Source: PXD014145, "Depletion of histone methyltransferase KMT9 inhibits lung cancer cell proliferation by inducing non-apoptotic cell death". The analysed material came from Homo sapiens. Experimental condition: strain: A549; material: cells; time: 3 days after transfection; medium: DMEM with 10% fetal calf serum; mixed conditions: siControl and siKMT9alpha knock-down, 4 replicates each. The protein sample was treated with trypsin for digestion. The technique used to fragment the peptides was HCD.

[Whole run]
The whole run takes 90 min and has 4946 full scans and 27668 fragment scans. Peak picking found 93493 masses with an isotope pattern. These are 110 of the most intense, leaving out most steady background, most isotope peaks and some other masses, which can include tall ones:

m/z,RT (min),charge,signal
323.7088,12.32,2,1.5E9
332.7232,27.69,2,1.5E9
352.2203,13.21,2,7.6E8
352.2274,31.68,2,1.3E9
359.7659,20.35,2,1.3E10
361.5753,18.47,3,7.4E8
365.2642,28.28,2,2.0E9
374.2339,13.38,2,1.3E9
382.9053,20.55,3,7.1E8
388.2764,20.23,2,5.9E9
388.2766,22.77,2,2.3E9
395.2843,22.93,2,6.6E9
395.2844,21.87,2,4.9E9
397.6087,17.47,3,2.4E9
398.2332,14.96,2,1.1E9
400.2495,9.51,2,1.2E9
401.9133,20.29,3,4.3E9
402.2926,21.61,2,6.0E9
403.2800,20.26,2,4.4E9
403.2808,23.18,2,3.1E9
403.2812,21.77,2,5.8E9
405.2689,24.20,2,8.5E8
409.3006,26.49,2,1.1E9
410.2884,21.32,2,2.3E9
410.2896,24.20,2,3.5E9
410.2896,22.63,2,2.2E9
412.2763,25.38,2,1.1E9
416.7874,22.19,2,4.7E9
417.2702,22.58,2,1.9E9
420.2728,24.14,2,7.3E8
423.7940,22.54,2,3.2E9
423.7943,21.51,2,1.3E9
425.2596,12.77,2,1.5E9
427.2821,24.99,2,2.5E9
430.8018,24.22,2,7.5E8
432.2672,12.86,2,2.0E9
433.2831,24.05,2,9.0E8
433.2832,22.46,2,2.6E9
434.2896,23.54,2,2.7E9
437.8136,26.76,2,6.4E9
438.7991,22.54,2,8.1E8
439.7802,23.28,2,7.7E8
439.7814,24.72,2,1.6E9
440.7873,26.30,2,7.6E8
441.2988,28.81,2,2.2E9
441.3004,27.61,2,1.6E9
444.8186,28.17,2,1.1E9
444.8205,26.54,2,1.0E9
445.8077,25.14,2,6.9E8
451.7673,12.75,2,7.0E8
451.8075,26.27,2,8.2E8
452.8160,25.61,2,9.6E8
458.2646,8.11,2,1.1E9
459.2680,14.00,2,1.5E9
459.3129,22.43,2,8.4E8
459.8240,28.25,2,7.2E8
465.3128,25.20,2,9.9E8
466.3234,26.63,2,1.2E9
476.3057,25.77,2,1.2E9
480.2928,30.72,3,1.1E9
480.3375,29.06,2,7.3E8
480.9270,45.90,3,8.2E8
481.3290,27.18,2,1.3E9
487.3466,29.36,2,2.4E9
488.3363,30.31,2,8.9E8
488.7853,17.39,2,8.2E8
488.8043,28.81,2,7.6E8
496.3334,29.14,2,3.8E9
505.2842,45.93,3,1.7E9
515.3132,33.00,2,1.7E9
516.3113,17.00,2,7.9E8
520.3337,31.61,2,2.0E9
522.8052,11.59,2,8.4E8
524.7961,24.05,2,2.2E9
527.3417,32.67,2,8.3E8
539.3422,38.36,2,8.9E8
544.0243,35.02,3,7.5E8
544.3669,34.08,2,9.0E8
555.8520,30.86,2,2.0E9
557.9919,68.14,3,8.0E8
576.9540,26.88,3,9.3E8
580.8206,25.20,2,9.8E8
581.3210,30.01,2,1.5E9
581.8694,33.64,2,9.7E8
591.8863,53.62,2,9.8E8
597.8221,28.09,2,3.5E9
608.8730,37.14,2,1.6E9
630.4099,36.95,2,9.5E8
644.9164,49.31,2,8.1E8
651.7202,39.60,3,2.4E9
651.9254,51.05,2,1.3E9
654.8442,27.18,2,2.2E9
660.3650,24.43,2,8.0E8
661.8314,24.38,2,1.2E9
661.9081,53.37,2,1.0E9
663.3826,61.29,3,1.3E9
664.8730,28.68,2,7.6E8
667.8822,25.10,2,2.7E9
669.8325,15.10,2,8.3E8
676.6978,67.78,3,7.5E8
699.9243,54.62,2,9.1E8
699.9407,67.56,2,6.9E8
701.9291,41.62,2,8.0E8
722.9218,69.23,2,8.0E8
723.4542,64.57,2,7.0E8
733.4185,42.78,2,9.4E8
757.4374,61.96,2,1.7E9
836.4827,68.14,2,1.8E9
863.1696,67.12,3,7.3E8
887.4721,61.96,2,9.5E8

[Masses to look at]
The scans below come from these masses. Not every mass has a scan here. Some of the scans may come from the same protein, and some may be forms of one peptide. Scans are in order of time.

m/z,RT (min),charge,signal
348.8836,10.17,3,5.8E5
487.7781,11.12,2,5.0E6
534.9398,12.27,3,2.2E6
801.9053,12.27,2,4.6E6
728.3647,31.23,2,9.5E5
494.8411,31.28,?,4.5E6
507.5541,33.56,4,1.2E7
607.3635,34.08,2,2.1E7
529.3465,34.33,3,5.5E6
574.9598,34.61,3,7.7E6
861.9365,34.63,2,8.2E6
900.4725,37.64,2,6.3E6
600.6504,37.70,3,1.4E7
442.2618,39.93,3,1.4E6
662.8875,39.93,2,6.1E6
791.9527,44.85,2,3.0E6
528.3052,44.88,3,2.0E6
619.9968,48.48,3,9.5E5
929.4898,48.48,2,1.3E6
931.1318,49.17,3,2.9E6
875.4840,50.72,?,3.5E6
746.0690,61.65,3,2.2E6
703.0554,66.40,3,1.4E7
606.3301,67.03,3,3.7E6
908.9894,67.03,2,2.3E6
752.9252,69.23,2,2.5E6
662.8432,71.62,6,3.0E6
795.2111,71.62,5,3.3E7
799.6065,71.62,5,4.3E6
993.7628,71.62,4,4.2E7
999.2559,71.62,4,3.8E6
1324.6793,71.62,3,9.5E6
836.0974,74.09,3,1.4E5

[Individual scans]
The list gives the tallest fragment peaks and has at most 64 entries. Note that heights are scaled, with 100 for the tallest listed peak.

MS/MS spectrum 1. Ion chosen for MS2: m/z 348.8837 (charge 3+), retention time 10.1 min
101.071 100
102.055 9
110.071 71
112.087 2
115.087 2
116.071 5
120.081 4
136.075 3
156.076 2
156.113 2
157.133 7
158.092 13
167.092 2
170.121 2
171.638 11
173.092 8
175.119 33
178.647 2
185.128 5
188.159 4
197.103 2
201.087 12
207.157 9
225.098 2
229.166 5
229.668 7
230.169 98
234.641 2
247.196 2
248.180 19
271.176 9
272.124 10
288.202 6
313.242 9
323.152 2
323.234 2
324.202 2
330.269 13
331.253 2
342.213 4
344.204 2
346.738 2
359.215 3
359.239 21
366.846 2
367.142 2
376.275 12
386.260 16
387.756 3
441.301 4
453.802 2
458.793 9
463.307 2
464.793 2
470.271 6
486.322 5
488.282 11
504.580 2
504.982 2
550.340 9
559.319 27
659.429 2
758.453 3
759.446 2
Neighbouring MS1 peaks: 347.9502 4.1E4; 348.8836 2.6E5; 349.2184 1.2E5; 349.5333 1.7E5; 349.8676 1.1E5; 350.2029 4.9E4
Rank 1: no reliable match

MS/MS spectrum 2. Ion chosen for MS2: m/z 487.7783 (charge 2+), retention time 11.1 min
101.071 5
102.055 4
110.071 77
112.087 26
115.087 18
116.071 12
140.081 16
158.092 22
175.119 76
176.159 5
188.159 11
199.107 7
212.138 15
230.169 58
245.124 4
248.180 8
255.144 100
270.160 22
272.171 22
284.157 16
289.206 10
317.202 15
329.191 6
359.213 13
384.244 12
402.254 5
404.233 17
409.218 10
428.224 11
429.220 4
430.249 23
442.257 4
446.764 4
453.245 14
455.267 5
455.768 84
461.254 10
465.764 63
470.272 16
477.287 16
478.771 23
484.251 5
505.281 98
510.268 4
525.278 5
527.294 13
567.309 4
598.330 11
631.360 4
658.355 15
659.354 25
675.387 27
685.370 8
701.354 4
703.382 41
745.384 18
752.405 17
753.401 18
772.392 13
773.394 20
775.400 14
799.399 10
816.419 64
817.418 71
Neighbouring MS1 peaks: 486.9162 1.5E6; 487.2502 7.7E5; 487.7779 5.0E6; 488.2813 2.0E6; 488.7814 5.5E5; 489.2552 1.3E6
Rank 1: [+229.1629]-SSTPTPR, probability 0.95
From: Transducin-like enhancer protein 1 (TLE1, Q04724)
Fragment matches: {"112.09": "immonium R-NH3", "158.09": "y1-NH3", "175.12": "y1", "230.17": "tag ion", "255.14": "y2-NH3", "272.17": "y2", "289.21": "a1", "317.20": "b1", "404.23": "b2", "453.25": "y4-NH3", "470.27": "y4", "477.29": "a3", "478.77": "p-H2O++", "505.28": "b3", "658.36": "y6", "675.39": "a5", "685.37": "b5-H2O", "703.38": "b5"}

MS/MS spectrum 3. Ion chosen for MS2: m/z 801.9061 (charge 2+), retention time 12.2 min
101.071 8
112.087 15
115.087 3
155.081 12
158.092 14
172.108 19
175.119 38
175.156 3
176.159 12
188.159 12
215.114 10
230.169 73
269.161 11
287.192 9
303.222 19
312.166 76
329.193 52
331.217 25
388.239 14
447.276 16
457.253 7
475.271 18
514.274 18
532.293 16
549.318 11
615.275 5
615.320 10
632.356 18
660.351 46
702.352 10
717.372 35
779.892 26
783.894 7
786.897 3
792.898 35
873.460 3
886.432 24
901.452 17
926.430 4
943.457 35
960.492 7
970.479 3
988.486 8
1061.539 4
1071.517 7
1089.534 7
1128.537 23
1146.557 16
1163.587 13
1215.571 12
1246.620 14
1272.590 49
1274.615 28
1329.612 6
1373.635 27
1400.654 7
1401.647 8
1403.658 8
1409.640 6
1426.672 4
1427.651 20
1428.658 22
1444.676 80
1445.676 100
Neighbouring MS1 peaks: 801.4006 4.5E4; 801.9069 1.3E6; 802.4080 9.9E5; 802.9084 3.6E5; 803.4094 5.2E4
Rank 1: [+229.1629]-TGSGQGPSSTGQPGR, probability 0.99
From: Protein AHNAK2 (AHNAK2, Q8IVF2)
Fragment matches: {"101.07": "immonium Q", "112.09": "immonium R-NH3", "155.08": "internal-GP", "158.09": "y1-NH3", "175.12": "y1", "215.11": "y2-NH3", "230.17": "tag ion", "303.22": "a1", "312.17": "y3-NH3", "329.19": "y3", "331.22": "b1", "388.24": "b2", "447.28": "a3", "457.25": "y4", "475.27": "b3", "514.27": "y5", "532.29": "b4", "615.32": "y6", "632.36": "a5", "660.35": "b5", "702.35": "y7", "717.37": "b6", "792.90": "p-H2O++", "873.46": "a8", "886.43": "y9", "901.45": "b8", "926.43": "y10-NH3", "943.46": "y10", "960.49": "a9", "970.48": "b9-H2O", "988.49": "b9", "1061.54": "a10", "1071.52": "y11", "1089.53": "b10", "1128.54": "y12", "1146.56": "b11", "1215.57": "y13", "1246.62": "a12", "1272.59": "y14", "1274.62": "b12"}

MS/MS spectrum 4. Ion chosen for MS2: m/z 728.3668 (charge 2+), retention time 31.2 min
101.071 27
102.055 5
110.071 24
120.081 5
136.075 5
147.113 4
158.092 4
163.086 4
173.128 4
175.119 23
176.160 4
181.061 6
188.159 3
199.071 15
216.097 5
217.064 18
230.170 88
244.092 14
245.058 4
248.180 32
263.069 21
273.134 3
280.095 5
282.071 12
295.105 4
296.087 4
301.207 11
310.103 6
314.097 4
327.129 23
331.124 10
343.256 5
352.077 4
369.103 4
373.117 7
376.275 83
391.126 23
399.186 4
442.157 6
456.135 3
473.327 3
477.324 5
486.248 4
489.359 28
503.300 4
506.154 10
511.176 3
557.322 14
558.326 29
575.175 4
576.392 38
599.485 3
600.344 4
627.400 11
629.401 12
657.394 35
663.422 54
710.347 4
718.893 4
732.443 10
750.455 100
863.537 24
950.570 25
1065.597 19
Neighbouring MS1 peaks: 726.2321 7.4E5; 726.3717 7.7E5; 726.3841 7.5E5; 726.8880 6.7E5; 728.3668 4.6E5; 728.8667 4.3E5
Rank 1: M[+15.9949]DQDSLSSSLK[+229.1629], probability 0.99
From: Squalene synthase (FDFT1, P37268)
Fragment matches: {"101.07": "immonium Q", "199.07": "b2-CH4SO", "216.10": "internal-DQ-CO", "230.17": "tag ion", "244.09": "internal-DQ", "245.06": "b2-H2O", "263.07": "b2", "327.13": "b3-CH4SO", "331.12": "internal-QDS", "373.12": "b3-H2O", "376.28": "y1", "391.13": "b3", "442.16": "b4-CH4SO", "489.36": "y2", "506.15": "b4", "575.18": "b5-H2O", "576.39": "y3", "663.42": "y4", "732.44": "y5-H2O", "750.46": "y5", "863.54": "y6", "950.57": "y7", "1065.60": "y8"}

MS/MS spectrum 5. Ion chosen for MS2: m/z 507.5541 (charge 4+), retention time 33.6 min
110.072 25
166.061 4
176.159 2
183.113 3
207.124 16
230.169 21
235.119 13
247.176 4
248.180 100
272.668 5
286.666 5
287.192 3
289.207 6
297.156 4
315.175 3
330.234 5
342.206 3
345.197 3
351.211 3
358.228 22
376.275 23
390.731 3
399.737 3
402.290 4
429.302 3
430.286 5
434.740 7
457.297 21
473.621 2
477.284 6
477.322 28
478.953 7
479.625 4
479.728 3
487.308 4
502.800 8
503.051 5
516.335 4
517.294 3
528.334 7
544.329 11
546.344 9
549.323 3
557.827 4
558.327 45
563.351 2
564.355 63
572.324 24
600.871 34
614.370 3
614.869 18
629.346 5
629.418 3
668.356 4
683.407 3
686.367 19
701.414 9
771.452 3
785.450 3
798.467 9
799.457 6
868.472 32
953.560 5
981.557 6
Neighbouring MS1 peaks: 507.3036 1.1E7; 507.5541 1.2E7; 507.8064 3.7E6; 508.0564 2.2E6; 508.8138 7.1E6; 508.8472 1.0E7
Rank 1: unassigned

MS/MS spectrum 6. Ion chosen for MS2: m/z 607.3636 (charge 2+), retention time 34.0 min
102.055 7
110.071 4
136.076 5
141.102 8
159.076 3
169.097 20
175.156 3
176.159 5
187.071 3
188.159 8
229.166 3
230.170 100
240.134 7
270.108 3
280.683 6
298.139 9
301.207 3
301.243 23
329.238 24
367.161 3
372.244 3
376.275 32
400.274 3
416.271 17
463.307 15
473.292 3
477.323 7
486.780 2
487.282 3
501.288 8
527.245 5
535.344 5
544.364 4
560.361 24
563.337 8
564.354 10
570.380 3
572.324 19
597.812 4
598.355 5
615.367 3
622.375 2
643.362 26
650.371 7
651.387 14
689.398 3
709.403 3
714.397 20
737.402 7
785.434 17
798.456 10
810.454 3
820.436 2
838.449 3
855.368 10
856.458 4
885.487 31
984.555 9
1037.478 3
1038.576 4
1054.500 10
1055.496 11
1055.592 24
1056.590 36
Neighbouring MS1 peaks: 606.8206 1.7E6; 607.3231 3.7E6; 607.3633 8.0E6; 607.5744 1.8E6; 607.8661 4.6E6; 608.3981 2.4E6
Rank 1: [+229.1629]-VSFSSTK[+229.1629], probability 0.99
From: Protein AHNAK2 (AHNAK2, Q8IVF2)
Fragment matches: {"230.17": "tag ion", "301.24": "a1", "329.24": "b1", "376.28": "y1", "416.27": "b2", "477.32": "y2", "535.34": "a3", "563.34": "b3", "564.35": "y3", "598.36": "p-H2O++", "622.38": "a4", "650.37": "b4", "651.39": "y4", "709.40": "a5", "737.40": "b5", "798.46": "y5", "810.45": "a6", "820.44": "b6-H2O", "838.45": "b6", "885.49": "y6"}

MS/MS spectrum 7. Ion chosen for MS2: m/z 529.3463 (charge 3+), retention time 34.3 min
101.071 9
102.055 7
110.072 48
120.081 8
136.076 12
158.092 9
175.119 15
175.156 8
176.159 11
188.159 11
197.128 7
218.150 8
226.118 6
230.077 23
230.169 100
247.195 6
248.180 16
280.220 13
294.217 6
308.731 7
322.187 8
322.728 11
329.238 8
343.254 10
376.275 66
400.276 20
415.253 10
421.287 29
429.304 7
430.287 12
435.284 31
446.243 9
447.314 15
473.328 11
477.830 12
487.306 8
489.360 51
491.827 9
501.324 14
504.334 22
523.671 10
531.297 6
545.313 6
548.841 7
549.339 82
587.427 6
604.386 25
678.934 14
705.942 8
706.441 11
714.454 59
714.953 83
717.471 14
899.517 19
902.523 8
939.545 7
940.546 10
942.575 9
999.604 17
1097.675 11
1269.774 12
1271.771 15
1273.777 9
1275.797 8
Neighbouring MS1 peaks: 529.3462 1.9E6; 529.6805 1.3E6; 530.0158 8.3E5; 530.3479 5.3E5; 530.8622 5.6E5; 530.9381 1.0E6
Rank 1: [+229.1629]-K[+229.1629]GPQIDIK[+229.1629], probability 0.99
From: Protein AHNAK2 (AHNAK2, Q8IVF2)
Fragment matches: {"101.07": "immonium Q", "230.17": "tag ion", "294.22": "b1++", "322.73": "b2++", "376.28": "y1", "435.28": "b4++", "489.36": "y2", "491.83": "b5++", "523.67": "p-NH3+++", "549.34": "b6++", "587.43": "b1", "604.39": "y3", "717.47": "y4", "942.58": "y6", "999.60": "y7", "1097.68": "b6"}

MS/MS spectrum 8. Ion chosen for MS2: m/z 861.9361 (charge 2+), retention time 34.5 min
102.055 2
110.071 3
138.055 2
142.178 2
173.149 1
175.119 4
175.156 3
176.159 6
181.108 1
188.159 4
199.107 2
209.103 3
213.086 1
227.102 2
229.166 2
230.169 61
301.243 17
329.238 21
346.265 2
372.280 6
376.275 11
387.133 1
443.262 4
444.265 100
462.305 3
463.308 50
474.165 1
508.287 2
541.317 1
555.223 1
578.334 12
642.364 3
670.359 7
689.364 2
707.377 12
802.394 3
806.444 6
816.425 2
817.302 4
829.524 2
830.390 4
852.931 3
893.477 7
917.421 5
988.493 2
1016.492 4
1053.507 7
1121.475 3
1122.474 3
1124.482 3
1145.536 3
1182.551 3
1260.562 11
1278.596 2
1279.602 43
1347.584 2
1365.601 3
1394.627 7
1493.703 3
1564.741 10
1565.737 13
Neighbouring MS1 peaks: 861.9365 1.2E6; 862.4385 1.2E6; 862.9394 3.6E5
Rank 1: [+229.1629]-VDPEC[+57.0215]SVEDSK[+229.1629], probability 0.99
From: Protein AHNAK2 (AHNAK2, Q8IVF2)
Fragment matches: {"102.06": "immonium E", "199.11": "internal-PE-CO", "213.09": "internal-DP", "227.10": "internal-PE", "230.17": "tag ion", "301.24": "a1", "329.24": "b1", "376.28": "y1", "387.13": "internal-PEC[+57.0215]", "444.27": "b2", "463.31": "y2", "474.17": "internal-PEC[+57.0215]S", "541.32": "b3", "578.33": "y3", "642.36": "a4", "670.36": "b4", "689.36": "y4-H2O", "707.38": "y4", "802.39": "a5", "806.44": "y5", "830.39": "b5", "852.93": "p-H2O++", "893.48": "y6", "917.42": "b6", "988.49": "a7", "1016.49": "b7", "1053.51": "y7", "1145.54": "b8", "1182.55": "y8", "1260.56": "b9", "1279.60": "y9", "1347.58": "b10", "1394.63": "y10"}

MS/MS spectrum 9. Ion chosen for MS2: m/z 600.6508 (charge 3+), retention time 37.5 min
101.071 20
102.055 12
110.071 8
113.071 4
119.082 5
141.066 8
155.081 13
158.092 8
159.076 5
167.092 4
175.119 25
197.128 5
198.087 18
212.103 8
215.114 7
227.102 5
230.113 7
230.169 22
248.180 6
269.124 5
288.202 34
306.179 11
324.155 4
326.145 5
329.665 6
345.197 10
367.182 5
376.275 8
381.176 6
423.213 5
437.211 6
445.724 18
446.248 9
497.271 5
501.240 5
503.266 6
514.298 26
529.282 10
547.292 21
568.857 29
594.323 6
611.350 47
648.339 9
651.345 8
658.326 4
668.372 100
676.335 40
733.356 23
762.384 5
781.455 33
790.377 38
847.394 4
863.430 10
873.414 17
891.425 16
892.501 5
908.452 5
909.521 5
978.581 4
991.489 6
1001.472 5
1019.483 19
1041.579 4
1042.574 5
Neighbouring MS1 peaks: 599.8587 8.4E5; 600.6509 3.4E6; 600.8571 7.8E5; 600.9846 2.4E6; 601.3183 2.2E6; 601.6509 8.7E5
Rank 1: [+229.1629]-DTTEGGTQIGPPEIR, probability 0.99
From: Protein AHNAK2 (AHNAK2, Q8IVF2)
Fragment matches: {"101.07": "immonium Q", "102.06": "immonium E", "141.07": "internal-GT-H2O", "155.08": "internal-GP", "158.09": "y1-NH3", "159.08": "internal-GT", "175.12": "y1", "212.10": "internal-TQ-H2O", "227.10": "internal-PE", "230.11": "internal-TQ", "230.17": "tag ion", "288.20": "y2", "306.18": "y5++", "324.16": "internal-PPE", "345.20": "b1", "381.18": "internal-GPPE", "446.25": "b2", "497.27": "y4-NH3", "514.30": "y4", "529.28": "b3-H2O", "547.29": "b3", "594.32": "y5-NH3", "611.35": "y5", "648.34": "a4", "651.35": "y6-NH3", "658.33": "b4-H2O", "668.37": "y6", "676.34": "b4", "733.36": "b5", "762.38": "a6", "781.46": "y7", "790.38": "b6", "863.43": "a7", "873.41": "b7-H2O", "891.43": "b7", "909.52": "y8", "991.49": "a8", "1001.47": "b8-H2O", "1019.48": "b8"}

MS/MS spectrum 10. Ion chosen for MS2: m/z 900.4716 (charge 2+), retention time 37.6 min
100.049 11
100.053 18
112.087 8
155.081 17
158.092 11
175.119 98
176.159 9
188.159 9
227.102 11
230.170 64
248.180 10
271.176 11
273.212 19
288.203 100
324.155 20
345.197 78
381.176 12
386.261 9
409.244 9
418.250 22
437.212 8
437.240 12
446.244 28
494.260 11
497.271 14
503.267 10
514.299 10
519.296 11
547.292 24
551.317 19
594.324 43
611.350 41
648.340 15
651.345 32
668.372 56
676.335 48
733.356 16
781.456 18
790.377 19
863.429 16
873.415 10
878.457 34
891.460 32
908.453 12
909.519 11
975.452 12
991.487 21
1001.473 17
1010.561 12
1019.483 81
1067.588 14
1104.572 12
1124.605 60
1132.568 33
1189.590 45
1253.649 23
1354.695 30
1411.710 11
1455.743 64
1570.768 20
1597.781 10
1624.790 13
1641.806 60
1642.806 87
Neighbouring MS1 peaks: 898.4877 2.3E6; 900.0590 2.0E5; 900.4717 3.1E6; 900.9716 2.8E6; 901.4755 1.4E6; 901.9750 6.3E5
The same neutral mass as scan 9, in a different charge state and at about the same time. The peaks in common include scan 9's b8, y1, y2, y4, y5, y6, y7 and y8.
Rank 1: [+229.1629]-DTTEGGTQIGPPEIR, probability 0.99
From: Protein AHNAK2 (AHNAK2, Q8IVF2)
Fragment matches: {"112.09": "immonium R-NH3", "155.08": "internal-GP", "158.09": "y1-NH3", "175.12": "y1", "227.10": "internal-PE", "230.17": "tag ion", "271.18": "y2-NH3", "288.20": "y2", "324.16": "internal-PPE", "345.20": "b1", "381.18": "internal-GPPE", "418.25": "a2", "437.24": "internal-PPEI", "446.24": "b2", "497.27": "y4-NH3", "514.30": "y4", "519.30": "a3", "547.29": "b3", "594.32": "y5-NH3", "611.35": "y5", "648.34": "a4", "651.35": "y6-NH3", "668.37": "y6", "676.34": "b4", "733.36": "b5", "781.46": "y7", "790.38": "b6", "873.42": "b7-H2O", "891.46": "p-H2O++", "909.52": "y8", "991.49": "a8", "1001.47": "b8-H2O", "1010.56": "y9", "1019.48": "b8", "1067.59": "y10", "1104.57": "a9", "1124.61": "y11", "1132.57": "b9", "1189.59": "b10", "1253.65": "y12", "1354.70": "y13", "1455.74": "y14"}

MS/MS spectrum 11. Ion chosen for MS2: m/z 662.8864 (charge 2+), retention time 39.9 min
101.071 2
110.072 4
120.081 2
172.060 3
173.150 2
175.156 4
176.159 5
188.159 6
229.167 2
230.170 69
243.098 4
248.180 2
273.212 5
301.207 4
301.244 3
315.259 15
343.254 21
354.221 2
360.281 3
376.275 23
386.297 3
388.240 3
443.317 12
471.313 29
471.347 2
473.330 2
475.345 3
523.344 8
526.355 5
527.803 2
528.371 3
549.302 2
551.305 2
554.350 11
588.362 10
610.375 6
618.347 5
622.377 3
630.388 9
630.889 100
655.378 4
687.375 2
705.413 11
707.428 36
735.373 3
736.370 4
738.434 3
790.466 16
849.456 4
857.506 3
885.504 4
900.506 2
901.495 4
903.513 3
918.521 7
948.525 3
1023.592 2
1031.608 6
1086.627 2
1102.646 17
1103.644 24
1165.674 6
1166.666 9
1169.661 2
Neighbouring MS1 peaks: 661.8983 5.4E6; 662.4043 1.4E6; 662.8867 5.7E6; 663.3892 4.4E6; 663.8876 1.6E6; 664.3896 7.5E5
Rank 1: [+229.1629]-LQM[+15.9949]PSFK[+229.1629], probability 0.99
From: Protein AHNAK2 (AHNAK2, Q8IVF2)
Fragment matches: {"101.07": "immonium Q", "120.08": "immonium F", "230.17": "tag ion", "315.26": "a1", "343.25": "b1", "354.22": "y4++", "376.28": "y1", "443.32": "a2", "471.31": "b2", "523.34": "y2", "554.35": "b3-CH4SO", "610.38": "y3", "618.35": "b3", "630.89": "p-CH4SO++", "707.43": "y4", "738.43": "b5-CH4SO", "790.47": "y5-CH4SO", "885.50": "b6-CH4SO", "918.52": "y6-CH4SO"}

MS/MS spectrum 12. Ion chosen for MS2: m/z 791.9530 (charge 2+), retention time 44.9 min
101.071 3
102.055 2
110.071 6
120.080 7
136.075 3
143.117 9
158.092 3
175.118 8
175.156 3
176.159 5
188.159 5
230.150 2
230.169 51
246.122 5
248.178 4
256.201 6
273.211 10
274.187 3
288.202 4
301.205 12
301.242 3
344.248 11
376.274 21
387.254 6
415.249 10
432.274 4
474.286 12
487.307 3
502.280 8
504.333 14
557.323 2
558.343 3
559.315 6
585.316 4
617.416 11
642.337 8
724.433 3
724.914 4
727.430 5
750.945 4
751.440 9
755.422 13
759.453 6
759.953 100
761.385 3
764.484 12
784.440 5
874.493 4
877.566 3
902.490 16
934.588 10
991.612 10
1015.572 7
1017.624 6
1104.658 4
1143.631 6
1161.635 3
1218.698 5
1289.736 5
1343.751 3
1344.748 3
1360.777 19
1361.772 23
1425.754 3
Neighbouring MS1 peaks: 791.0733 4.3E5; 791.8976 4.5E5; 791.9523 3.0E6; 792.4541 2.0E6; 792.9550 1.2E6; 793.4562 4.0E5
Rank 1: [+229.1629]-ANSM[+15.9949]GLFLQK[+229.1629], probability 0.99
From: Squalene synthase (FDFT1, P37268)
Fragment matches: {"101.07": "immonium Q", "120.08": "immonium F", "230.17": "tag ion", "273.21": "a1", "301.21": "b1", "376.27": "y1", "387.25": "a2", "415.25": "b2", "474.29": "a3", "487.31": "y2-NH3", "502.28": "b3", "504.33": "y2", "585.32": "b4-CH4SO", "617.42": "y3", "642.34": "b5-CH4SO", "755.42": "b6-CH4SO", "759.95": "p-CH4SO++", "764.48": "y4", "877.57": "y5", "902.49": "b7-CH4SO", "934.59": "y6", "1015.57": "b8-CH4SO", "1017.62": "y7-CH4SO", "1104.66": "y8-CH4SO", "1143.63": "b9-CH4SO", "1218.70": "y9-CH4SO"}

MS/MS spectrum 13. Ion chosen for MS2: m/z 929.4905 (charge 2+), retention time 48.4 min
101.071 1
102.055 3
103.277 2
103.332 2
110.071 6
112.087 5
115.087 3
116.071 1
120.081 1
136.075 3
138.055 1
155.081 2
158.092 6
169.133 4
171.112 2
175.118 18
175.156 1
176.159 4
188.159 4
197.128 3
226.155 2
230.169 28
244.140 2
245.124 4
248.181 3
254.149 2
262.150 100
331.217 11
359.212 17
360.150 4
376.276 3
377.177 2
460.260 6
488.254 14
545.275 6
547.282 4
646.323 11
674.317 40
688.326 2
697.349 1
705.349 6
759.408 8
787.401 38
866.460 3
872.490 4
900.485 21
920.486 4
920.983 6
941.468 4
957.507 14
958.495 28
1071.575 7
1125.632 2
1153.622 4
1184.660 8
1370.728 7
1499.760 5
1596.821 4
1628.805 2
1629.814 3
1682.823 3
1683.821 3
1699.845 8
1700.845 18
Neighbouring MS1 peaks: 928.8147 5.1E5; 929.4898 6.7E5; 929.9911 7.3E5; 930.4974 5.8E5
Rank 1: [+229.1629]-EEGELIGPVGTGLDSR, probability 0.99
From: Protein AHNAK2 (AHNAK2, Q8IVF2)
Fragment matches: {"102.06": "immonium E", "112.09": "immonium R-NH3", "155.08": "internal-GP", "158.09": "y1-NH3", "169.13": "internal-PV-CO", "171.11": "internal-IG", "175.12": "y1", "197.13": "internal-PV", "230.17": "tag ion", "244.14": "y2-H2O", "245.12": "y2-NH3", "254.15": "internal-GPV", "262.15": "y2", "331.22": "a1", "359.21": "b1", "360.15": "y3-NH3", "377.18": "y3", "460.26": "a2", "488.25": "b2", "545.28": "b3", "547.28": "y5", "646.32": "a4", "674.32": "b4", "688.33": "y7-NH3", "705.35": "y7", "759.41": "a5", "787.40": "b5", "872.49": "a6", "900.49": "b6", "920.49": "p-H2O++", "920.98": "p-NH3++", "941.47": "y10-NH3", "957.51": "b7", "958.50": "y10", "1071.58": "y11", "1125.63": "a9", "1153.62": "b9", "1184.66": "y12", "1370.73": "y14", "1499.76": "y15", "1596.82": "b14"}

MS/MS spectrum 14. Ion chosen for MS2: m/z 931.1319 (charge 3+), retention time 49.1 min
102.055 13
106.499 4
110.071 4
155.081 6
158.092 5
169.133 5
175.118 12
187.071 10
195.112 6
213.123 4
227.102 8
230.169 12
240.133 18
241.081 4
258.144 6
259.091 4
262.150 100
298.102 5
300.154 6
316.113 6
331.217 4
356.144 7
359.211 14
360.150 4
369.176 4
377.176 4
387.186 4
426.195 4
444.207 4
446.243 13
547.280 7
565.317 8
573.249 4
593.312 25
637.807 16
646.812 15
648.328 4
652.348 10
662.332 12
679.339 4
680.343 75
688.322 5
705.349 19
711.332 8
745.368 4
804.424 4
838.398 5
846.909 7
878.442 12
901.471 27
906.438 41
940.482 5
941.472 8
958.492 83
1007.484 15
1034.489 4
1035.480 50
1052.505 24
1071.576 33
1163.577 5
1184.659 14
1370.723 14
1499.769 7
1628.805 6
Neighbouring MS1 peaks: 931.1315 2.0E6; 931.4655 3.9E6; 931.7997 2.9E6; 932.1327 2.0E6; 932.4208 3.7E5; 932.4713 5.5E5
Against scan 13, this peptide measures about 933.41 Da heavier. Recurring here: scan 13's y3, y5, y7, y10, y11, y12, y14 and y15.
Rank 1: ESFSPEEK[+229.1629]EEGELIGPVGTGLDSR, probability 0.99
From: Protein AHNAK2 (AHNAK2, Q8IVF2)
Fragment matches: {"102.06": "a1", "155.08": "internal-GP", "158.09": "y1-NH3", "175.12": "y1", "187.07": "internal-EG", "227.10": "internal-PE", "230.17": "tag ion", "240.13": "internal-VGT-H2O", "241.08": "internal-EE-H2O", "258.14": "internal-VGT", "259.09": "internal-EE", "262.15": "y2", "298.10": "internal-EEG-H2O", "300.15": "internal-GEL", "316.11": "internal-EEG", "356.14": "internal-PEE", "360.15": "y3-NH3", "377.18": "y3", "387.19": "internal-TGLD", "547.28": "y5", "637.81": "b9-H2O++", "646.81": "b9++", "648.33": "y6", "688.32": "y7-NH3", "705.35": "y7", "711.33": "b10++", "804.42": "y8", "901.47": "y9", "940.48": "y10-H2O", "941.47": "y10-NH3", "958.49": "y10", "1071.58": "y11", "1163.58": "b8", "1184.66": "y12", "1370.72": "y14", "1499.77": "y15", "1628.81": "y16"}

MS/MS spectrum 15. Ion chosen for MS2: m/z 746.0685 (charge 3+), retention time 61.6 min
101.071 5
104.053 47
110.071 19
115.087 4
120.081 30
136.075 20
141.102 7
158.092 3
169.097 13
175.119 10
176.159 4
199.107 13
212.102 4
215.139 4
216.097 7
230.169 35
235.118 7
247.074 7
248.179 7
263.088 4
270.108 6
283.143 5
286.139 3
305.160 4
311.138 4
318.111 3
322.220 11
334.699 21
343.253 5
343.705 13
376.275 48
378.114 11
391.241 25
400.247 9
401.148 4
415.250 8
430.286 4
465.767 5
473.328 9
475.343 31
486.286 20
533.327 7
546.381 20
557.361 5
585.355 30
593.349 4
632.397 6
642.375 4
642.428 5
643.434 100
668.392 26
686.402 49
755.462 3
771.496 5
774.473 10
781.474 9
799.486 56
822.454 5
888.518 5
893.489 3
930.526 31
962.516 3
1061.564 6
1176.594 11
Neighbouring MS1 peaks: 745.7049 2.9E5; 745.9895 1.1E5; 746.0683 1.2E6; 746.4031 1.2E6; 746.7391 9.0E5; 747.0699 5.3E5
Rank 1: [+229.1629]-GQAVTLMMDATNMPAVK[+229.1629], probability 0.99
From: Squalene synthase (FDFT1, P37268)
Fragment matches: {"101.07": "immonium Q", "104.05": "immonium M", "141.10": "internal-PA-CO", "169.10": "internal-PA", "215.14": "internal-TL", "216.10": "internal-TN", "230.17": "tag ion", "247.07": "internal-MD", "263.09": "internal-MM", "318.11": "internal-MDA", "322.22": "y4++", "376.28": "y1", "378.11": "internal-MMD", "415.25": "b2", "475.34": "y2", "486.29": "b3", "546.38": "y3", "557.36": "a4", "585.36": "b4", "643.43": "y4", "668.39": "b5-H2O", "686.40": "b5", "771.50": "a6", "774.47": "y5", "781.47": "b6-H2O", "799.49": "b6", "888.52": "y6", "930.53": "b7", "1061.56": "b8", "1176.59": "b9"}

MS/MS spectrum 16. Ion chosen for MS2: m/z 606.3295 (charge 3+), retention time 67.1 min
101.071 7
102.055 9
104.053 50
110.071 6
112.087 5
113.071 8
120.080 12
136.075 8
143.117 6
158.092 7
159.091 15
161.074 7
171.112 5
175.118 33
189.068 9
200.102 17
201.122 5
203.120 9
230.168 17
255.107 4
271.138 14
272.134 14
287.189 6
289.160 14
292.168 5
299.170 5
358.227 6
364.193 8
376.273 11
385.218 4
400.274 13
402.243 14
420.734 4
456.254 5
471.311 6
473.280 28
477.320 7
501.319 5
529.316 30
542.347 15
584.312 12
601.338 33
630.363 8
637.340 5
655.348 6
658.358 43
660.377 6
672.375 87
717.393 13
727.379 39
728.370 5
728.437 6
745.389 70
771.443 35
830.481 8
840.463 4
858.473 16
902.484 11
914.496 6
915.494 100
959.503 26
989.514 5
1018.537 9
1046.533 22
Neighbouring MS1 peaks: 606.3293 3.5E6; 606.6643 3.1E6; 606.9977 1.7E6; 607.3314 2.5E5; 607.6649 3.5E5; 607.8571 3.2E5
Rank 1: [+229.1629]-GLEESLGMVAQALNR, probability 0.99
From: Esterase OVCA2 (OVCA2, Q8WZ82)
Fragment matches: {"101.07": "immonium Q", "102.06": "immonium E", "104.05": "immonium M", "112.09": "immonium R-NH3", "143.12": "internal-LG-CO", "158.09": "y1-NH3", "161.07": "internal-GM-CO", "171.11": "internal-LG", "175.12": "y1", "189.07": "internal-GM", "200.10": "internal-AQ", "201.12": "internal-SL", "230.17": "tag ion", "271.14": "internal-AQA", "272.13": "y2-NH3", "287.19": "b1", "289.16": "y2", "299.17": "internal-VAQ", "385.22": "y3-NH3", "400.27": "b2", "402.24": "y3", "456.25": "y4-NH3", "473.28": "y4", "501.32": "a3", "529.32": "b3", "584.31": "y5-NH3", "601.34": "y5", "630.36": "a4", "655.35": "y6-NH3", "658.36": "b4", "672.38": "y6", "717.39": "a5", "727.38": "b5-H2O", "745.39": "b5", "771.44": "y7", "830.48": "a6", "840.46": "b6-H2O", "858.47": "b6", "902.48": "y8", "915.49": "b7", "959.50": "y9", "1018.54": "a8", "1046.53": "b8"}

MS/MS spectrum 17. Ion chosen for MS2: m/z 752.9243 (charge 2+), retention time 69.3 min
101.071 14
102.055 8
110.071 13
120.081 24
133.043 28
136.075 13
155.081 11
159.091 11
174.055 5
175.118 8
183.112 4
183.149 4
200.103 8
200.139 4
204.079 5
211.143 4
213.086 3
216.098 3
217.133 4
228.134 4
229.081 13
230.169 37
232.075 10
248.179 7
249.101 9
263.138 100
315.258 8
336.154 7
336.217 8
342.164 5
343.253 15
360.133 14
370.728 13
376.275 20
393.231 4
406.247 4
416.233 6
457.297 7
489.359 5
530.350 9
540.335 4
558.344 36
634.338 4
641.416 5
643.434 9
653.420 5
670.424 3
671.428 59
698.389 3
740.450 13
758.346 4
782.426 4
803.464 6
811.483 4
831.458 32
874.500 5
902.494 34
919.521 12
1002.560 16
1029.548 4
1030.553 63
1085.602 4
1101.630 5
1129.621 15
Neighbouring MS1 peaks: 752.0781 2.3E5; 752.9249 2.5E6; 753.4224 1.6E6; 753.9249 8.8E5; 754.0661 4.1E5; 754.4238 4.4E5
Rank 1: [+229.1629]-LNTIC[+57.0215]AQVIPF, probability 0.99
From: Transducin-like enhancer protein 1 (TLE1, Q04724)
Fragment matches: {"101.07": "immonium Q", "120.08": "immonium F", "133.04": "immonium C(cam)", "183.15": "internal-IP-CO", "200.10": "internal-AQ", "200.14": "internal-QV-CO", "204.08": "internal-C[+57.0215]A-CO", "211.14": "internal-IP", "216.10": "internal-NT", "228.13": "internal-QV", "230.17": "tag ion", "232.08": "internal-C[+57.0215]A", "263.14": "y2", "315.26": "a1", "343.25": "b1", "360.13": "internal-C[+57.0215]AQ", "457.30": "b2", "530.35": "a3", "540.34": "b3-H2O", "558.34": "b3", "643.43": "a4", "653.42": "b4-H2O", "671.43": "b4", "803.46": "a5", "831.46": "b5", "874.50": "a6", "902.49": "b6", "1002.56": "a7", "1030.55": "b7", "1101.63": "a8", "1129.62": "b8"}

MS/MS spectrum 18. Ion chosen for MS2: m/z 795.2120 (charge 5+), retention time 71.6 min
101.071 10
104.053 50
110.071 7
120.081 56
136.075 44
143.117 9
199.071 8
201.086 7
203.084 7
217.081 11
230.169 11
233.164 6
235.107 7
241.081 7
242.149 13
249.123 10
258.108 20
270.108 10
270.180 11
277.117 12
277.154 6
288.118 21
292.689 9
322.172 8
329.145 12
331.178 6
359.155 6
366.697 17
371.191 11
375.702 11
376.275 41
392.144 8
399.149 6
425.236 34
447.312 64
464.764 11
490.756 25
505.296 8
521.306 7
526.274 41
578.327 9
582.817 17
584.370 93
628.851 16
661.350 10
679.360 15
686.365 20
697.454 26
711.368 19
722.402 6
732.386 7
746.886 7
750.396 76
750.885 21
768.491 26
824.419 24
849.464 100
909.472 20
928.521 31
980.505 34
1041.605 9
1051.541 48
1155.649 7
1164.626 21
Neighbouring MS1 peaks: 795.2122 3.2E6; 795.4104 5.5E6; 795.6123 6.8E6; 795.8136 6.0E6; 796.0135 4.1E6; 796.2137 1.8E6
Rank 1: [+229.1629]-FQSSAVMALQEASEAYLVGLFEDTNLC[+57.0215]AIHAK[+229.1629], probability 0.99
From: Histone H3.2 (H3C15, Q71DI3)
Fragment matches: {"101.07": "immonium Q", "104.05": "immonium M", "110.07": "immonium H", "120.08": "immonium F", "136.08": "immonium Y", "199.07": "internal-SE-H2O", "201.09": "internal-EA", "203.08": "internal-MA", "217.08": "internal-SE", "230.17": "tag ion", "235.11": "internal-AY", "242.15": "internal-LQ", "249.12": "internal-FE-CO", "258.11": "internal-QE", "270.11": "internal-EAS-H2O", "270.18": "internal-LVG", "277.12": "internal-FE", "277.15": "internal-YL", "288.12": "internal-EAS", "292.69": "y3++", "329.15": "internal-QEA", "359.16": "internal-ASEA", "371.19": "internal-LQE", "376.28": "y1", "392.14": "internal-FED", "447.31": "y2", "464.76": "y6++", "505.30": "b2", "521.31": "y7++", "578.33": "y8++", "584.37": "y3", "628.85": "y9++", "661.35": "b4-H2O", "679.36": "b4", "686.37": "y10++", "697.45": "y4", "722.40": "a5", "732.39": "b5-H2O", "750.40": "b5", "750.89": "y11++", "768.49": "y5", "824.42": "y12++", "849.46": "b6", "909.47": "y14++", "928.52": "y6", "980.51": "b7", "1041.61": "y7", "1051.54": "b8", "1155.65": "y8", "1164.63": "b9"}

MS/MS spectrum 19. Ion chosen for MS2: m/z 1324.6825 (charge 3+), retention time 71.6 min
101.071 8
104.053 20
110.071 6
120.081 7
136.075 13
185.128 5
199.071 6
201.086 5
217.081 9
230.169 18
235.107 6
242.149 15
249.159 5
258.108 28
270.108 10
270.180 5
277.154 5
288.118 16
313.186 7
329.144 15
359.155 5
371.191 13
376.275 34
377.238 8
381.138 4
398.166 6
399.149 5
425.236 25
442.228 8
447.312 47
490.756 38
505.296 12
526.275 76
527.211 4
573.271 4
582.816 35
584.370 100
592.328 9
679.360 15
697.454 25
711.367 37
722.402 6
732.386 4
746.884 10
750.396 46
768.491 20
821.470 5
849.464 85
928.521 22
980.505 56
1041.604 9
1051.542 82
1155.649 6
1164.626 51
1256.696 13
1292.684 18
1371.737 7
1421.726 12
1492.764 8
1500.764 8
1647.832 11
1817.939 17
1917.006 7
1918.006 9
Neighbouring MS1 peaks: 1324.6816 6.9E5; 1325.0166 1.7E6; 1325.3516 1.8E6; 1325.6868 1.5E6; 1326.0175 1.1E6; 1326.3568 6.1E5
The same neutral mass as scan 18, at another charge and at about the same time. The peaks in common include scan 18's y1, y2, y3, y4, y5, y6, y7 and y8.
Rank 1: [+229.1629]-FQSSAVMALQEASEAYLVGLFEDTNLC[+57.0215]AIHAK[+229.1629], probability 0.99
From: Histone H3.2 (H3C15, Q71DI3)
Fragment matches: {"101.07": "immonium Q", "104.05": "immonium M", "110.07": "immonium H", "120.08": "immonium F", "136.08": "immonium Y", "185.13": "internal-AL", "199.07": "internal-SE-H2O", "201.09": "internal-EA", "217.08": "internal-SE", "230.17": "tag ion", "235.11": "internal-AY", "242.15": "internal-LQ", "249.16": "internal-YL-CO", "258.11": "internal-QE", "270.11": "internal-EAS-H2O", "270.18": "internal-LVG", "277.15": "internal-YL", "288.12": "internal-EAS", "313.19": "internal-ALQ", "329.14": "internal-QEA", "359.16": "internal-ASEA", "371.19": "internal-LQE", "376.28": "y1", "377.24": "b1", "442.23": "internal-ALQE", "447.31": "y2", "505.30": "b2", "584.37": "y3", "592.33": "b3", "679.36": "b4", "697.45": "y4", "722.40": "a5", "732.39": "b5-H2O", "750.40": "b5", "768.49": "y5", "821.47": "a6", "849.46": "b6", "928.52": "y6", "980.51": "b7", "1041.60": "y7", "1051.54": "b8", "1155.65": "y8", "1164.63": "b9", "1256.70": "y9", "1292.68": "b10", "1421.73": "b11", "1492.76": "b12", "1500.76": "y11", "1647.83": "y12", "1817.94": "y14", "1917.01": "y15", "1918.01": "y15 isotope"}

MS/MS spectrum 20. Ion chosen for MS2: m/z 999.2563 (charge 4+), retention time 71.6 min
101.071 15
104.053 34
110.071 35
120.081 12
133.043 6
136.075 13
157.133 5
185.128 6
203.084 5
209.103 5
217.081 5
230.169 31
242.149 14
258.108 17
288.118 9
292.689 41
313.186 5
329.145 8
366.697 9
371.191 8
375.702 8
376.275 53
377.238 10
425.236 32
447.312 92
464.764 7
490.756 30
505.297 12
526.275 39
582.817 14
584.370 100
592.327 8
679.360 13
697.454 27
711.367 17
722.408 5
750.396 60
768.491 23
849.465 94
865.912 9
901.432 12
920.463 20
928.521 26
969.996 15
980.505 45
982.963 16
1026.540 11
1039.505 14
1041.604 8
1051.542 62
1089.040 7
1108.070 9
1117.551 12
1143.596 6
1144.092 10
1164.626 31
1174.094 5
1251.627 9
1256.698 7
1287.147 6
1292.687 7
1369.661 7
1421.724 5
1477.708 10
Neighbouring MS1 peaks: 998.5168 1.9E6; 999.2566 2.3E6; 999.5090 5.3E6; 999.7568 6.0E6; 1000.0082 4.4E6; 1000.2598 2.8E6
Compared with scan 19, the neutral mass is about 21.97 Da heavier. Recurring here: scan 19's y1, y2, y3, y4, y5, y6, y7 and y9.
Rank 1: [+229.1629]-FQSSAVMALQEASEAYLVGLFEDTNLC[+57.0215]AIHAK[+229.1629] and a sodium ion in place of a proton (+21.982 Da), position not fixed by the fragments, probability 0.90
From: Histone H3.2 (H3C15, Q71DI3)
Fragment matches: {"101.07": "immonium Q", "104.05": "immonium M", "110.07": "immonium H", "120.08": "immonium F", "133.04": "immonium C(cam)", "136.08": "immonium Y", "157.13": "internal-AL-CO", "185.13": "internal-AL", "203.08": "internal-MA", "209.10": "internal-HA", "217.08": "internal-SE", "230.17": "tag ion", "242.15": "internal-LQ", "258.11": "internal-QE", "288.12": "internal-EAS", "292.69": "y3++", "313.19": "internal-ALQ", "329.15": "internal-QEA", "371.19": "internal-LQE", "376.28": "y1", "377.24": "b1", "447.31": "y2", "464.76": "y6++", "505.30": "b2", "584.37": "y3", "592.33": "b3", "679.36": "b4", "697.45": "y4", "750.40": "b5", "768.49": "y5", "849.47": "b6", "920.46": "y14++", "928.52": "y6", "970.00": "y15++", "980.51": "b7", "1026.54": "y16++", "1041.60": "y7", "1051.54": "b8", "1108.07": "y17++", "1143.60": "y18++", "1144.09": "y18++ isotope", "1164.63": "b9", "1251.63": "y20++", "1256.70": "y9", "1287.15": "y21++", "1292.69": "b10", "1421.72": "b11"}

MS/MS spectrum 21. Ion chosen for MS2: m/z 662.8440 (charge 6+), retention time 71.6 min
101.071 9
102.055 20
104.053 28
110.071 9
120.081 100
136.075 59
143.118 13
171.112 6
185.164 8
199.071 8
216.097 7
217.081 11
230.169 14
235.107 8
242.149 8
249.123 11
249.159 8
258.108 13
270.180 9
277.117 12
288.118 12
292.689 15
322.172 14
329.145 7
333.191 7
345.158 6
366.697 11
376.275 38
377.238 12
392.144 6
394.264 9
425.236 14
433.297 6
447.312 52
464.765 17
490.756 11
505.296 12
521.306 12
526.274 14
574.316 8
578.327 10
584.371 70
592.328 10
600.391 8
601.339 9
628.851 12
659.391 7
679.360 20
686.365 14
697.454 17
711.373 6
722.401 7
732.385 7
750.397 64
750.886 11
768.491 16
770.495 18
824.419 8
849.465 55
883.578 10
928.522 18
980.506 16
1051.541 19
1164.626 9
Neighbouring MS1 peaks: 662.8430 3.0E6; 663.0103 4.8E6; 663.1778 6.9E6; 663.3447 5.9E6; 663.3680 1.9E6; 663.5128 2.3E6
Same neutral mass as scan 18, at another charge and at about the same time. Shared peaks include scan 18's y6, y6++, y7++, y8++, y9++, y10++, y11++ and y12++.
Rank 1: [+229.1629]-FQSSAVMALQEASEAYLVGLFEDTNLC[+57.0215]AIHAK[+229.1629], probability 0.99
From: Histone H3.2 (H3C15, Q71DI3)
Fragment matches: {"101.07": "immonium Q", "102.06": "immonium E", "104.05": "immonium M", "110.07": "immonium H", "120.08": "immonium F", "136.08": "immonium Y", "143.12": "internal-AV-CO", "171.11": "internal-AV", "199.07": "internal-SE-H2O", "216.10": "internal-QS", "217.08": "internal-SE", "230.17": "tag ion", "235.11": "internal-AY", "242.15": "internal-LQ", "249.12": "internal-FE-CO", "258.11": "internal-QE", "270.18": "internal-LVG", "277.12": "internal-FE", "288.12": "internal-EAS", "292.69": "y3++", "329.15": "internal-QEA", "345.16": "internal-LC[+57.0215]A", "376.28": "y1", "377.24": "b1", "392.14": "internal-FED", "447.31": "y2", "464.77": "y6++", "505.30": "b2", "521.31": "y7++", "574.32": "b3-H2O", "578.33": "y8++", "584.37": "y3", "592.33": "b3", "628.85": "y9++", "679.36": "b4", "686.37": "y10++", "697.45": "y4", "722.40": "a5", "732.39": "b5-H2O", "750.40": "b5", "750.89": "y11++", "768.49": "y5", "824.42": "y12++", "849.47": "b6", "928.52": "y6", "980.51": "b7", "1051.54": "b8", "1164.63": "b9"}

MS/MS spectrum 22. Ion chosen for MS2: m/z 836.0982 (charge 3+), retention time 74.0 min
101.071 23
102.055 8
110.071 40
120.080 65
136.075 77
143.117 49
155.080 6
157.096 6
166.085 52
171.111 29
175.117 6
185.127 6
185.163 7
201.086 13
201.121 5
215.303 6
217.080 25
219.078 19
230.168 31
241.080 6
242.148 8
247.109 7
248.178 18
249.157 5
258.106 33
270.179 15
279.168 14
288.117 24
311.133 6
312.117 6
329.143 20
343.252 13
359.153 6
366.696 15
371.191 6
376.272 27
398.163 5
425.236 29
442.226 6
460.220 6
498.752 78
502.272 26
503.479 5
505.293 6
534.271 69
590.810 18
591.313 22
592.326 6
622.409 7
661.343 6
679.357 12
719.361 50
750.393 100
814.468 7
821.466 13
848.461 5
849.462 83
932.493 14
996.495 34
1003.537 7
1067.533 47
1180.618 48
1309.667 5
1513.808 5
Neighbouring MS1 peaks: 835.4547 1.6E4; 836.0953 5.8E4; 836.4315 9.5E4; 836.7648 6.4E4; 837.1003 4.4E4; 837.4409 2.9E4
Relative to scan 21, the neutral mass is about 1465.75 Da lighter. Recurring here: that scan's b2, b3, b4, b5 and b6.
Rank 1: [+229.1629]-FQSSAVM[+15.9949]ALQEASEAYLVGLF, probability 0.99
From: Histone H3.2 (H3C15, Q71DI3)
Fragment matches: {"101.07": "immonium Q", "102.06": "immonium E", "120.08": "immonium F", "136.08": "immonium Y", "166.09": "y1", "230.17": "tag ion", "270.18": "internal-LVG", "279.17": "y2", "288.12": "internal-EAS", "311.13": "internal-QEA-H2O", "329.14": "internal-QEA", "359.15": "internal-ASEA", "371.19": "internal-LQE", "442.23": "internal-ALQE", "460.22": "internal-M[+15.9949]ALQ", "505.29": "b2", "592.33": "b3", "661.34": "b4-H2O", "679.36": "b4", "750.39": "b5", "821.47": "a6", "849.46": "b6", "932.49": "b7-CH4SO", "996.50": "b7", "1003.54": "b8-CH4SO", "1067.53": "b8", "1180.62": "b9"}

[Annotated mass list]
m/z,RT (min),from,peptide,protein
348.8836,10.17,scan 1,unassigned,-
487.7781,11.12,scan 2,[+229.1629]-SSTPTPR,TLE1
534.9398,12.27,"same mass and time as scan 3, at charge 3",[+229.1629]-TGSGQGPSSTGQPGR,AHNAK2
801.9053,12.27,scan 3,[+229.1629]-TGSGQGPSSTGQPGR,AHNAK2
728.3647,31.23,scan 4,M[+15.9949]DQDSLSSSLK[+229.1629],FDFT1
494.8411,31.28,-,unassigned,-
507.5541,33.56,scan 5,unassigned,-
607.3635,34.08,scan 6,[+229.1629]-VSFSSTK[+229.1629],AHNAK2
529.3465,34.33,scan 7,[+229.1629]-K[+229.1629]GPQIDIK[+229.1629],AHNAK2
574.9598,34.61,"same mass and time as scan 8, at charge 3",[+229.1629]-VDPEC[+57.0215]SVEDSK[+229.1629],AHNAK2
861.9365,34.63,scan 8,[+229.1629]-VDPEC[+57.0215]SVEDSK[+229.1629],AHNAK2
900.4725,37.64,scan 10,[+229.1629]-DTTEGGTQIGPPEIR,AHNAK2
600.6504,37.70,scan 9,[+229.1629]-DTTEGGTQIGPPEIR,AHNAK2
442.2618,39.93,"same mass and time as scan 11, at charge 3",[+229.1629]-LQM[+15.9949]PSFK[+229.1629],AHNAK2
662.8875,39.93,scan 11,[+229.1629]-LQM[+15.9949]PSFK[+229.1629],AHNAK2
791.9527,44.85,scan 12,[+229.1629]-ANSM[+15.9949]GLFLQK[+229.1629],FDFT1
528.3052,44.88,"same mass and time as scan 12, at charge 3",[+229.1629]-ANSM[+15.9949]GLFLQK[+229.1629],FDFT1
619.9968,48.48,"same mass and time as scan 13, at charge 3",[+229.1629]-EEGELIGPVGTGLDSR,AHNAK2
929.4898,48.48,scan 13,[+229.1629]-EEGELIGPVGTGLDSR,AHNAK2
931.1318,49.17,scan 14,ESFSPEEK[+229.1629]EEGELIGPVGTGLDSR,AHNAK2
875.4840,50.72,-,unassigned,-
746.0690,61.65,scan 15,[+229.1629]-GQAVTLMMDATNMPAVK[+229.1629],FDFT1
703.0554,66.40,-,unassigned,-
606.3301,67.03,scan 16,[+229.1629]-GLEESLGMVAQALNR,OVCA2
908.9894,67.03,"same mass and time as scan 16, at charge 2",[+229.1629]-GLEESLGMVAQALNR,OVCA2
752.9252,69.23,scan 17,[+229.1629]-LNTIC[+57.0215]AQVIPF,TLE1
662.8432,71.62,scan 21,[+229.1629]-FQSSAVMALQEASEAYLVGLFEDTNLC[+57.0215]AIHAK[+229.1629],H3C15
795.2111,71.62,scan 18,[+229.1629]-FQSSAVMALQEASEAYLVGLFEDTNLC[+57.0215]AIHAK[+229.1629],H3C15
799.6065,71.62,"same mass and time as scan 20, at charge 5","[+229.1629]-FQSSAVMALQEASEAYLVGLFEDTNLC[+57.0215]AIHAK[+229.1629], carrying a sodium ion in place of a proton (+21.982 Da) at an undetermined site",H3C15
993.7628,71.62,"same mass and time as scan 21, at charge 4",[+229.1629]-FQSSAVMALQEASEAYLVGLFEDTNLC[+57.0215]AIHAK[+229.1629],H3C15
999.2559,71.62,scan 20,[+229.1629]-FQSSAVMALQEASEAYLVGLFEDTNLC[+57.0215]AIHAK[+229.1629] with a sodium ion in place of a proton (+21.982 Da) (unlocalised),H3C15
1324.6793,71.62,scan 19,[+229.1629]-FQSSAVMALQEASEAYLVGLFEDTNLC[+57.0215]AIHAK[+229.1629],H3C15
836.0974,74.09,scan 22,[+229.1629]-FQSSAVM[+15.9949]ALQEASEAYLVGLF,H3C15

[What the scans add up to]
- Scans 2 and 17: 2 peptides of Transducin-like enhancer protein 1 (TLE1, Q04724). These scans cover residues 85-95 and 317-323 of its 770 residues.
- Scans 3, 6, 7, 8, 9, 10, 11, 13 and 14: 8 peptides of Protein AHNAK2 (AHNAK2, Q8IVF2). These scans cover residues 330-344, 469-483, 1414-1420, 3242-3249, 4709-4715, 4975-4985 and 5738-5761 of its 5795 residues.
- Scans 4, 12 and 15: 3 peptides of Squalene synthase (FDFT1, P37268). These scans cover residues 31-41, 204-213 and 319-335 of its 417 residues.
- Scans 18, 19, 20, 21 and 22: 2 peptides of Histone H3.2 (H3C15, Q71DI3). These scans cover residues 85-116 of its 136 residues.